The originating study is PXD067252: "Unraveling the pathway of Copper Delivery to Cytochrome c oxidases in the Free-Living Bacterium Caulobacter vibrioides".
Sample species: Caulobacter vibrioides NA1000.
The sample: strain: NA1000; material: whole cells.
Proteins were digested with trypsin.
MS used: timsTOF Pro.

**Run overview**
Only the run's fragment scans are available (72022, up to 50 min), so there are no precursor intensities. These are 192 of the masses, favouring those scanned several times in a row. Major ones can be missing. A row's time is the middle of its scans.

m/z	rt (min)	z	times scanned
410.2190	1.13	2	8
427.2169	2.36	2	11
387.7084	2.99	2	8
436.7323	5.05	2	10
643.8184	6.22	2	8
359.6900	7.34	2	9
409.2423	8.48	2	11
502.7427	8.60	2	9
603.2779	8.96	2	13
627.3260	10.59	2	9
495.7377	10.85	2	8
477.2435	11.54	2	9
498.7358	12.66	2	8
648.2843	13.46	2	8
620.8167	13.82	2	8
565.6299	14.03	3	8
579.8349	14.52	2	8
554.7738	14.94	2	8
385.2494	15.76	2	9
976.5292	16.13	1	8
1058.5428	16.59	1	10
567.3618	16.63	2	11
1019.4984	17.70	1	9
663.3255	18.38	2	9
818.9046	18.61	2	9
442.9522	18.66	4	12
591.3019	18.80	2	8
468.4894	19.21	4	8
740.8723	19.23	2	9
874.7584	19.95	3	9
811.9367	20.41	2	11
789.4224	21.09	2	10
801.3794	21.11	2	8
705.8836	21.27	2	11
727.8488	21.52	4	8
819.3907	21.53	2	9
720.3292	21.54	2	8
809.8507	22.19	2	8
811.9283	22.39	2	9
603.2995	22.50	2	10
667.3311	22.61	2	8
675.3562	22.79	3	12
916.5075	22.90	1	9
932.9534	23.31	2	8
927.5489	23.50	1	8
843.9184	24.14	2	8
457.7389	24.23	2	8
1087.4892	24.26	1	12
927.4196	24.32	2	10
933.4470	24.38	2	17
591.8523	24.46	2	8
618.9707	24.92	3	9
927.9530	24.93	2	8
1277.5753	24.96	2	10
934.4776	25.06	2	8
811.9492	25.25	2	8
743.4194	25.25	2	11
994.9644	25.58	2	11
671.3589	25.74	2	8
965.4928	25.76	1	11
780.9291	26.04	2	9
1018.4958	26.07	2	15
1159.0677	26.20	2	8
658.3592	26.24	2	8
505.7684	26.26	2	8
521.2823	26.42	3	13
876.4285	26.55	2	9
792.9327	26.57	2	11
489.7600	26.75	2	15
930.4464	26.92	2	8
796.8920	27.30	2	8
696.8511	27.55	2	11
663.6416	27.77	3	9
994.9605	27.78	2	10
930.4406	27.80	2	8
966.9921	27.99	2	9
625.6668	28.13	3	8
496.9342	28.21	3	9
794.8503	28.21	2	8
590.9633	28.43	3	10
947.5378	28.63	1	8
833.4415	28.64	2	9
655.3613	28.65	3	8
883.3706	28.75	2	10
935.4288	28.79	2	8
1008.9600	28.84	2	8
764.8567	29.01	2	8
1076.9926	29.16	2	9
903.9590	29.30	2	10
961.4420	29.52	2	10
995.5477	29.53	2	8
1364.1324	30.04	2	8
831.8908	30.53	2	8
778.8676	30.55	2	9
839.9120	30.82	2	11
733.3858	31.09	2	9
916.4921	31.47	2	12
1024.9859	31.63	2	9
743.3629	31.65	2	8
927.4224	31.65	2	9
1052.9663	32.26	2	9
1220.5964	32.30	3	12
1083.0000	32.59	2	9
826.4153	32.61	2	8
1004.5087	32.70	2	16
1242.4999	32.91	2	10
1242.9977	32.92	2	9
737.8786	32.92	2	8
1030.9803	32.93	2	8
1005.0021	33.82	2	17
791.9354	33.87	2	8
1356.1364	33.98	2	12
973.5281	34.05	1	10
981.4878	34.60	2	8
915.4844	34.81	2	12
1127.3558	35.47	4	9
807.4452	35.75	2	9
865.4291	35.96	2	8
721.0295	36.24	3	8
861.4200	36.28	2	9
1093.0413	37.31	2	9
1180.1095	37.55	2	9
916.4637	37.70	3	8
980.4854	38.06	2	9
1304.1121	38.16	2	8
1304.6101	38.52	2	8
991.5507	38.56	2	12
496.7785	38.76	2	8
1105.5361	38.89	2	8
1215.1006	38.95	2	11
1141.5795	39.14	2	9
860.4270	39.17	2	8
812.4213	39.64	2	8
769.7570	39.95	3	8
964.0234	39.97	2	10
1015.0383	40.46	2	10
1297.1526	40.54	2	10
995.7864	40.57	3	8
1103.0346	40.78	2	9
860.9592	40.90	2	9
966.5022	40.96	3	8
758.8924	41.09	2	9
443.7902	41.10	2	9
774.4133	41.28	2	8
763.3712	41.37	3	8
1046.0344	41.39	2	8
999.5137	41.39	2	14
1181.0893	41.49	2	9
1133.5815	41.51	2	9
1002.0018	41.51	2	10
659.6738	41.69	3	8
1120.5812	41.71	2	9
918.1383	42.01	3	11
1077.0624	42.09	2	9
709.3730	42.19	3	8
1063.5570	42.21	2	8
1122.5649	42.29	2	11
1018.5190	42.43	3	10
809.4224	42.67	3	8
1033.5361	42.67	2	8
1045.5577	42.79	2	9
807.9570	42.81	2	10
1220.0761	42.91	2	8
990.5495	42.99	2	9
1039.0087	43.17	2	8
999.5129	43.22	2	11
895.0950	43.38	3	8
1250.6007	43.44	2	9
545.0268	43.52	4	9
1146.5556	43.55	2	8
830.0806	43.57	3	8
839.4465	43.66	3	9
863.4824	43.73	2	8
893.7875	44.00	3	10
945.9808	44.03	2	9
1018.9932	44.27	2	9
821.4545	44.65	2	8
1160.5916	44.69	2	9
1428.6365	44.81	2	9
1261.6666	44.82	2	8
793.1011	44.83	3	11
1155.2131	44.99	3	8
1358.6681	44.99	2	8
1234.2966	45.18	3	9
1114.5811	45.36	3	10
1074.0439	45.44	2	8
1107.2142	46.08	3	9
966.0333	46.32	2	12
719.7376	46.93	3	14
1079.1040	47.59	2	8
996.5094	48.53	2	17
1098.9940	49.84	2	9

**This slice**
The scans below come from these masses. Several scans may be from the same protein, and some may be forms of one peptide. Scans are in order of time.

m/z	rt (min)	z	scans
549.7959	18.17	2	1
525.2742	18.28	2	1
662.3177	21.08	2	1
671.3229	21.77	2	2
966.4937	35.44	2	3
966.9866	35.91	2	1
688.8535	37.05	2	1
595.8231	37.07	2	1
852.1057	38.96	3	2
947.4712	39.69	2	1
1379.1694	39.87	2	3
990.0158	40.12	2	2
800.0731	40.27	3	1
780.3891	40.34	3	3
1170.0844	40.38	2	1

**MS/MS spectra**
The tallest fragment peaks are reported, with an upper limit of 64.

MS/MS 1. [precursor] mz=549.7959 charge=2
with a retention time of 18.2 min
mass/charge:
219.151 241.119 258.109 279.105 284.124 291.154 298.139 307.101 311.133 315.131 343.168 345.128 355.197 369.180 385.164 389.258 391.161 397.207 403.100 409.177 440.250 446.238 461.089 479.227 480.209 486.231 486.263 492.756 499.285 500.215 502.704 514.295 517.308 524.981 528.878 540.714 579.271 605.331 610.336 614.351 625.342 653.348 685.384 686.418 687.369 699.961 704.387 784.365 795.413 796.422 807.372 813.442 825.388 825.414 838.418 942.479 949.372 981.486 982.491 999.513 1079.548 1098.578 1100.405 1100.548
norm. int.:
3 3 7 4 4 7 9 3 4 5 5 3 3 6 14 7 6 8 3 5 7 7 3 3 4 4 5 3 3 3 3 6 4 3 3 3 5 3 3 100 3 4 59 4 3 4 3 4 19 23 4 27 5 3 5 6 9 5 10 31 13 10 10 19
Peak assignments: {"internal EQ": 258.109, "internal APE": 298.139, "internal GEQ": 315.131, "internal PEAV": 397.207, "y5-H2O": 499.285, "y5": 517.308, "y6": 614.351, "y7": 685.384, "y8-NH3": 796.422, "y8": 813.442, "y9": 942.479, "y10-H2O": 981.486, "y10-NH3": 982.491, "y10": 999.513, "parent": 1098.578}
Peptide: VGEQAPEAVAK
Estimated confidence: 0.99

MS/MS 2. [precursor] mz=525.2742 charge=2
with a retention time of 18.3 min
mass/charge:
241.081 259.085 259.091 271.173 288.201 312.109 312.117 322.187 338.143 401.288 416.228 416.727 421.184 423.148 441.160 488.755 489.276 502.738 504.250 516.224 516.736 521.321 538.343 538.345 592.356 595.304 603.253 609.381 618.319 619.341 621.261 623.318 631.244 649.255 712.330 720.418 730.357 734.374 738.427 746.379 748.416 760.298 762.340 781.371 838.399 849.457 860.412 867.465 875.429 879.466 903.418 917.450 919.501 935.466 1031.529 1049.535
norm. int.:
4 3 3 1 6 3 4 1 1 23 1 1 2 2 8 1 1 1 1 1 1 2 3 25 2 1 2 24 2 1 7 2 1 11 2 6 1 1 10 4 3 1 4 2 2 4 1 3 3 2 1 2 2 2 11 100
Peak assignments: {"internal EE-H2O": 241.081, "internal EE": 259.091, "y2-NH3": 271.173, "y2": 288.201, "b3": 312.117, "internal AHI": 322.187, "internal EAH": 338.143, "y3": 401.288, "b4-H2O": 423.148, "b4": 441.160, "y4-NH3": 521.321, "y4": 538.345, "y5-NH3": 592.356, "y5": 609.381, "a6": 621.261, "b6-H2O": 631.244, "b6": 649.255, "y6-H2O": 720.418, "y6": 738.427, "b7": 762.340, "y7-H2O": 849.457, "y7": 867.465, "b8": 875.429, "parent": 1049.535}
Peptide: (pyro)-EAEEAHIIR
Estimated confidence: 0.70
Runners-up: other (0.30)

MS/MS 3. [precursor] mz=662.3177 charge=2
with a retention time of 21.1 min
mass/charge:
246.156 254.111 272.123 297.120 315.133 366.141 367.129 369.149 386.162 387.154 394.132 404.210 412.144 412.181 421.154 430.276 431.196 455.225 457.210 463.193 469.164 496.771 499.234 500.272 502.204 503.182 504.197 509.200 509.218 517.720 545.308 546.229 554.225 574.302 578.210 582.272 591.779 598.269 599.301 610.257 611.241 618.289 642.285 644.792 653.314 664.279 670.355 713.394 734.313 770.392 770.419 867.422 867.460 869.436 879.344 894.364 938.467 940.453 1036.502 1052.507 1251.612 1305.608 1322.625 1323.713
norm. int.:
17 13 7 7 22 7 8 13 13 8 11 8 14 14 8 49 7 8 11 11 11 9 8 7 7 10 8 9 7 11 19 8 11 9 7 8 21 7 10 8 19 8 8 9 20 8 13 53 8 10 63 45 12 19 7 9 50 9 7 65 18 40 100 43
Peak assignments: {"y2": 246.156, "b3-H2O": 254.111, "b3": 272.123, "b4": 386.162, "internal ENAN(-nh3)": 412.144, "y4": 430.276, "b5": 457.210, "y5": 545.308, "b6": 554.225, "y12-H2O 2+": 582.272, "b7": 611.241, "y13-NH3 2+": 618.289, "parent-H2O 2+": 653.314, "y7": 713.394, "y8": 770.419, "y9": 867.422, "b10": 894.364, "y10": 938.467, "y11": 1052.507}
Peptide: AAENAN(-nh3)GPADAIAR
Estimated confidence: 0.90

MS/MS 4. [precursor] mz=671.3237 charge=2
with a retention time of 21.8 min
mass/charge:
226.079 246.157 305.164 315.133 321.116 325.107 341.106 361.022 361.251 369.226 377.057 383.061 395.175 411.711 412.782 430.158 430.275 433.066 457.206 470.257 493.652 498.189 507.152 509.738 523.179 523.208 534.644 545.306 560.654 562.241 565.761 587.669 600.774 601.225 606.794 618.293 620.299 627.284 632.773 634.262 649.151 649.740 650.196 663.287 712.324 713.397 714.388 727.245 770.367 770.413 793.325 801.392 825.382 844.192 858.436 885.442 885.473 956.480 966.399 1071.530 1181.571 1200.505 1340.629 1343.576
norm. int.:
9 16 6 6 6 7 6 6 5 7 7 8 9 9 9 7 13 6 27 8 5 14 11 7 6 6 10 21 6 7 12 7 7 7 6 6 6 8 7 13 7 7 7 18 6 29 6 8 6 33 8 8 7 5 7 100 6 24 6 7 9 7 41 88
Peak assignments: {"y2": 246.157, "internal AEN": 315.133, "internal ENAN(deam)": 430.158, "y4": 430.275, "b5": 457.206, "y5": 545.306, "y13-NH3 2+": 627.284, "y7": 713.397, "y8": 770.413, "y9": 885.442, "y10": 956.480, "y12-H2O": 1181.571}
Peptide: AAENAN(deam)GPADAIAR
Estimated confidence: 0.30
Runners-up: other (0.70)

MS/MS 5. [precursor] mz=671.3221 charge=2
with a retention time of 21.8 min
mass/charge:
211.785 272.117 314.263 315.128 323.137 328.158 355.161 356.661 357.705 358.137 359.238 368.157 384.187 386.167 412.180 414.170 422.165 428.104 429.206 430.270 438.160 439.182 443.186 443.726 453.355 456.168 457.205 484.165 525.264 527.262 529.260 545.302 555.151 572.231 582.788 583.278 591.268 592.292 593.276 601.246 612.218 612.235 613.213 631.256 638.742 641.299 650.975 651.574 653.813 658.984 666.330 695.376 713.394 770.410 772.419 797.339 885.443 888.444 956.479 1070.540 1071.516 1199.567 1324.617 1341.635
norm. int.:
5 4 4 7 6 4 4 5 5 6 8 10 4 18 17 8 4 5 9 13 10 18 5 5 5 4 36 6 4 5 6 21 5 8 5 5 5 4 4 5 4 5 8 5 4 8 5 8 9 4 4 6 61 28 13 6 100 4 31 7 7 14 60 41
Relative to scan 3, the neutral mass is about 18.01 Da heavier. The peaks in common include scan 3's b4, b5, y4, y5, y7 and y8. Moved by the same mass: that scan's b6 to 572.231, y9 to 885.443, y10 to 956.479.
Peak assignments: {"internal AEN": 315.128, "internal PADA": 355.161, "internal NAN(deam)G": 358.137, "y3": 359.238, "b4-H2O": 368.157, "b4": 386.167, "a5": 429.206, "y4": 430.270, "b5": 457.205, "y5": 545.302, "b6": 572.231, "b7-NH3": 612.218, "y7-H2O": 695.376, "y7": 713.394, "y8": 770.410, "b9": 797.339, "y9": 885.443, "y10": 956.479, "y12": 1199.567, "parent": 1341.635}
Peptide: AAENAN(deam)GPADAIAR
Estimated confidence: 0.99

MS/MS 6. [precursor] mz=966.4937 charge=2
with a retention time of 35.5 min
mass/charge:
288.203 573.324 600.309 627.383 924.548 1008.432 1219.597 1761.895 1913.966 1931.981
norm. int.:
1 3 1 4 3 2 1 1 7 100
Peak assignments: {"y5": 573.324, "b6": 600.309, "y11": 1219.597, "y16": 1761.895, "parent": 1931.981}
Peptide: IGGPFQLTDMNGKPVTEK
Estimated confidence: 0.60
Runners-up: other (0.40)

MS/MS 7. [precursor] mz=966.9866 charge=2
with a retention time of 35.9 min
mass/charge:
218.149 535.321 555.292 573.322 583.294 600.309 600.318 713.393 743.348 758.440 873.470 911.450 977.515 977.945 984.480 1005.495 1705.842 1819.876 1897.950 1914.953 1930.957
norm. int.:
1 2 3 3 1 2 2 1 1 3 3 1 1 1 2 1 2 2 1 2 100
Peak assignments: {"y5": 573.322, "b6-NH3": 583.294, "b6": 600.318, "b7": 713.393, "y7": 758.440, "y8": 873.470, "b9-H2O": 911.450, "y15": 1705.842, "y17": 1819.876}
Peptide: IGGPFQLTDMN(deam)GKPVTEK
Estimated confidence: 0.90

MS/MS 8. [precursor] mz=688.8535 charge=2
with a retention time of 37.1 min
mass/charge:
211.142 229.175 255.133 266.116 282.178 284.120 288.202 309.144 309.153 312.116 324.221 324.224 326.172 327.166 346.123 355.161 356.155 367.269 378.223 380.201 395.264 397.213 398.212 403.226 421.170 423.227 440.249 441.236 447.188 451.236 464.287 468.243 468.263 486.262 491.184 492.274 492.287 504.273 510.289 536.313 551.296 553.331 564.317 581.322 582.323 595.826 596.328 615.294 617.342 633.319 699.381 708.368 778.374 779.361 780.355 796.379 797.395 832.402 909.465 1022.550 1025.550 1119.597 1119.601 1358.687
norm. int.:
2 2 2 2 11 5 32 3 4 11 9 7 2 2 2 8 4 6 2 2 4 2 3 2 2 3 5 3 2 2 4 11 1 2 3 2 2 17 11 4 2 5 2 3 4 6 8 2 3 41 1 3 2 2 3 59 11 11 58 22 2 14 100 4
Peak assignments: {"internal PL": 211.142, "internal APL": 282.178, "y2": 288.202, "internal PLL": 324.224, "a4": 327.166, "internal ETD": 346.123, "b4": 355.161, "internal APLL": 395.264, "y3": 403.226, "a5": 440.249, "b5": 468.243, "y4-H2O": 486.262, "y4": 504.273, "y9-H2O 2+": 551.296, "a6": 553.331, "b6": 581.322, "y10 2+": 595.826, "y10 2+ isotope": 596.328, "y5": 633.319, "y6-H2O": 778.374, "y6-NH3": 779.361, "y6": 796.379, "y7": 909.465, "y8": 1022.550, "y9": 1119.601}
Peptide: ADAPLLYETDLR
Estimated confidence: 0.99

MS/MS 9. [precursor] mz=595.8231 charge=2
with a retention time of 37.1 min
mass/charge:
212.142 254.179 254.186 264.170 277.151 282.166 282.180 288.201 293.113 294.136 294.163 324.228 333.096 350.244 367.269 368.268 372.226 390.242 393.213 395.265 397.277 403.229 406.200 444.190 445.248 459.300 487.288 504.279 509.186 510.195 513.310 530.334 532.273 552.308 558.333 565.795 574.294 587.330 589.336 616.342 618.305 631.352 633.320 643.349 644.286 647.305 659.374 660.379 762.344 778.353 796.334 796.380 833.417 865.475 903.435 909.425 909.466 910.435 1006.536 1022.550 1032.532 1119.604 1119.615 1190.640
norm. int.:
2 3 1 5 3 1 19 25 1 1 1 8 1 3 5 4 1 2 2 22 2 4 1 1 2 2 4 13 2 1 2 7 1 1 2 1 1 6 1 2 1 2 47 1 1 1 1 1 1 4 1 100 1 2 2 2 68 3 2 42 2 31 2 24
Against scan 8, the neutral mass is about 186.06 Da lighter. Shared peaks include that scan's y2, y3, y4, y5, y6, y7, y8 and y9. Shifted by that mass: scan 8's b5 to 282.180 (b3 here), b6 to 395.265 (b4 here).
Peak assignments: {"a3": 254.186, "b3-H2O": 264.170, "b3": 282.180, "y2": 288.201, "internal YE": 293.113, "internal PLL": 324.228, "a4": 367.269, "b4": 395.265, "y3": 403.229, "internal LYE": 406.200, "internal PLLY": 487.288, "y4": 504.279, "internal YETD": 509.186, "a5": 530.334, "b5": 558.333, "y5": 633.320, "y6": 796.380, "b8": 903.435, "y7": 909.466, "y8": 1022.550, "y9": 1119.604, "parent": 1190.640}
Peptide: APLLYETDLR
Estimated confidence: 0.99

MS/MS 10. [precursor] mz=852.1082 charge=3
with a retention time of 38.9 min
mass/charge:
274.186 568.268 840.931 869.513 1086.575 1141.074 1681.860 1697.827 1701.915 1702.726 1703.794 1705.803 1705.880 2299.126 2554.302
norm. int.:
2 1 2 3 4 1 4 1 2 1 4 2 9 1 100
Peak assignments: {"y2": 274.186, "b21 2+": 1141.074, "y21": 2299.126, "parent": 2554.302}
Peptide: RVPAIASNAELAQELEDMRGEVR
Estimated confidence: 0.60
Runners-up: other (0.40)

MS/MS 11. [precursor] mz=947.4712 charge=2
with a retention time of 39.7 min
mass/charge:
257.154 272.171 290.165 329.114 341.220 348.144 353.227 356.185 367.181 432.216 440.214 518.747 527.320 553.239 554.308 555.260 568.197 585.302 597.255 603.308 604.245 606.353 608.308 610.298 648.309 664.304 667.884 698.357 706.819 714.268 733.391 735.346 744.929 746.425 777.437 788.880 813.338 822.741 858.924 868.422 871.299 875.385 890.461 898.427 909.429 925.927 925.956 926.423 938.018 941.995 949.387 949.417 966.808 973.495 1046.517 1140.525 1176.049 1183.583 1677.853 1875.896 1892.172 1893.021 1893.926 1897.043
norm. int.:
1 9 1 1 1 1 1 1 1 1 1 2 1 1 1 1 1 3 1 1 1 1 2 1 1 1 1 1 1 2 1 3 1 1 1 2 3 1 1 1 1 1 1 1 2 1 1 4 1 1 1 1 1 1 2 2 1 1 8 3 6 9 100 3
Peak assignments: {"y2": 272.171, "b6-H2O": 608.308, "y5": 648.309, "y6": 735.346, "b9": 1046.517, "y9": 1140.525, "y14": 1677.853, "parent": 1893.926}
Peptide: DTPAQLKEYLSNFDPR
Estimated confidence: 0.90

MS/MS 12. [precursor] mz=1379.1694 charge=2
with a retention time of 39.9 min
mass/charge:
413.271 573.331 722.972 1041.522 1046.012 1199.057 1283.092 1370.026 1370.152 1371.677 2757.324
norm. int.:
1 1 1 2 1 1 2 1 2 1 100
Peak assignments: {"y9": 1041.522, "parent-H2O 2+": 1370.152, "parent": 2757.324}
Peptide: IVVEDDGPGFTSEALADFGKPYNSTK
Estimated confidence: 0.60
Runners-up: other (0.40)

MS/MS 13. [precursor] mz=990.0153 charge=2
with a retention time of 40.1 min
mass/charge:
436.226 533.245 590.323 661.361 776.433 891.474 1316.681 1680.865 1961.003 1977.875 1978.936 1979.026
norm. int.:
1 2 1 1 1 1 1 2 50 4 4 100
Peak assignments: {"b4": 436.226, "b5-NH3": 533.245, "y6": 590.323, "y7": 661.361, "b7": 776.433, "b8": 891.474, "y13": 1316.681, "y16": 1680.865, "parent": 1979.026}
Peptide: QGIHNILDNALEASGSALR
Estimated confidence: 0.90

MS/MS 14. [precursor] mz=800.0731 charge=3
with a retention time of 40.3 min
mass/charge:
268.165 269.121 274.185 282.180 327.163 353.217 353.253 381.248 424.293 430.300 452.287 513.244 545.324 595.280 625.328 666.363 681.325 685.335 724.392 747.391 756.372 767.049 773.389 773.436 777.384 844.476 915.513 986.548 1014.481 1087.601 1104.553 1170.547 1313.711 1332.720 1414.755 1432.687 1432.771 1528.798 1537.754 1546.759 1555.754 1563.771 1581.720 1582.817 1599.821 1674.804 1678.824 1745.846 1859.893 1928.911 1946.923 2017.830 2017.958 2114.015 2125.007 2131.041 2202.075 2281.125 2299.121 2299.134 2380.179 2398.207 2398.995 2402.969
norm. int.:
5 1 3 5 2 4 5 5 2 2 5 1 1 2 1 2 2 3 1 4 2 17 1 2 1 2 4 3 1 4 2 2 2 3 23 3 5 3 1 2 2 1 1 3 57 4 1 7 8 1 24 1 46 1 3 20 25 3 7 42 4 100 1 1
Peak assignments: {"b3": 268.165, "y2": 274.185, "internal PAI": 282.180, "internal PAIA": 353.217, "a4": 353.253, "b4": 381.248, "a5": 424.293, "b5": 452.287, "y11 2+": 681.325, "b8": 724.392, "y6": 747.391, "y21 3+": 767.049, "y13 2+": 773.389, "y9": 1104.553, "y12": 1432.687, "y14": 1674.804, "y15": 1745.846, "y16": 1859.893, "y17-H2O": 1928.911, "y17": 1946.923, "y18": 2017.958, "y19-NH3": 2114.015, "b20": 2125.007, "y19": 2131.041, "y20": 2202.075, "y21-H2O": 2281.125, "y21": 2299.134, "parent": 2398.207}
Peptide: VPAIASNAELAQELEDMRGEVR
Estimated confidence: 0.99

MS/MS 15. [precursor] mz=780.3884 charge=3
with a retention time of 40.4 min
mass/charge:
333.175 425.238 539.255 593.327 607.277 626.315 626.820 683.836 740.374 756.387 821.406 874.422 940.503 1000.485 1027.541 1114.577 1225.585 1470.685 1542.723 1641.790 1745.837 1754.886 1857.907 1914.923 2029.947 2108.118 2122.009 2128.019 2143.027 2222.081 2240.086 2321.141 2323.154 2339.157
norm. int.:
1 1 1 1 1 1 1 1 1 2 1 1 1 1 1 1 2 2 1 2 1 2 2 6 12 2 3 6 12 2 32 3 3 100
Peak assignments: {"y3": 333.175, "b4": 425.238, "y5": 593.327, "y11 2+": 626.315, "y11 2+ isotope": 626.820, "y12 2+": 683.836, "y13 2+": 740.374, "y6": 756.387, "y8": 940.503, "y9": 1027.541, "y10": 1114.577, "b12": 1225.585, "b15": 1470.685, "y17": 1857.907, "y18": 1914.923, "y19": 2029.947, "b20": 2122.009, "y20": 2143.027, "y21-H2O": 2222.081, "y21": 2240.086, "parent": 2339.157}
Peptide: VPLDGGGYTIDHSSAIYLFDAK
Estimated confidence: 0.99
Likely also present: LVGANMIVGVDINPDREEWGR (3+), giving y13 1542.723, y14 1641.790, y15 1754.886, y19 2128.019

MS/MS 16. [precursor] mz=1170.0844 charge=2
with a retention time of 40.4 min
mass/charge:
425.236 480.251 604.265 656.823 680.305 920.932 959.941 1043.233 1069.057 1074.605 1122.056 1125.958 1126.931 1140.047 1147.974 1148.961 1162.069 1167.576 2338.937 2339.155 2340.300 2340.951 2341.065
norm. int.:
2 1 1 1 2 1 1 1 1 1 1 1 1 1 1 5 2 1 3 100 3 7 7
Peak assignments: {"b4": 425.236, "y4": 480.251, "b13 2+": 656.823, "y17-NH3 2+": 920.932, "parent": 2339.155}
Peptide: VPLDGGGYTIDHSSAIYLFDAK
Estimated confidence: 0.60
Runners-up: other (0.40)

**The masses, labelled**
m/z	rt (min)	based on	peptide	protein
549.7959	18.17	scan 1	VGEQAPEAVAK	DUF4136 domain-containing protein (A0A0H3CCA5)
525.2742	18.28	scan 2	(pyro)-EAEEAHIIR (uncertain)	histidine kinase (A0A0H3C988), if the peptide is right
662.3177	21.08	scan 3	AAENAN(-nh3)GPADAIAR	histidine kinase (A0A0H3C988)
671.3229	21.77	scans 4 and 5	AAENAN(deam)GPADAIAR	histidine kinase (A0A0H3C988)
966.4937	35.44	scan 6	IGGPFQLTDMNGKPVTEK (uncertain)	SCO1/SenC family protein (A0A0H3CC20), if the peptide is right
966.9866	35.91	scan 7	IGGPFQLTDMN(deam)GKPVTEK	SCO1/SenC family protein (A0A0H3CC20)
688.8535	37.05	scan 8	ADAPLLYETDLR	histidine kinase (A0A0H3C988)
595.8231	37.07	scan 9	APLLYETDLR	histidine kinase (A0A0H3C988)
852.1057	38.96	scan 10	RVPAIASNAELAQELEDMRGEVR (uncertain)	histidine kinase (A0A0H3C988), if the peptide is right
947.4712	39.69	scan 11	DTPAQLKEYLSNFDPR	SCO1/SenC family protein (A0A0H3CC20)
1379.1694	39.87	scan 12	IVVEDDGPGFTSEALADFGKPYNSTK (uncertain)	histidine kinase (A0A0H3C988), if the peptide is right
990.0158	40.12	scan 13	QGIHNILDNALEASGSALR	histidine kinase (A0A0H3C988)
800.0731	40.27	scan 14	VPAIASNAELAQELEDMRGEVR	histidine kinase (A0A0H3C988)
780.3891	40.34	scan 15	VPLDGGGYTIDHSSAIYLFDAK	SCO1/SenC family protein (A0A0H3CC20)
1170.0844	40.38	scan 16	VPLDGGGYTIDHSSAIYLFDAK (uncertain)	SCO1/SenC family protein (A0A0H3CC20), if the peptide is right

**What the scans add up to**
- Scans 3, 5, 8, 9, 13 and 14: 5 peptides of histidine kinase (CCNA_01846, A0A0H3C988). These scans cover residues 21-34, 257-278, 320-331 and 344-362 of its 448 residues. Scans 2, 4, 10 and 12 may belong here too.
- Scans 7, 11 and 15: 3 peptides of SCO1/SenC family protein (CCNA_03618, A0A0H3CC20). These scans cover residues 34-51, 104-119 and 144-165 of its 190 residues. Scans 6 and 16 may belong here too.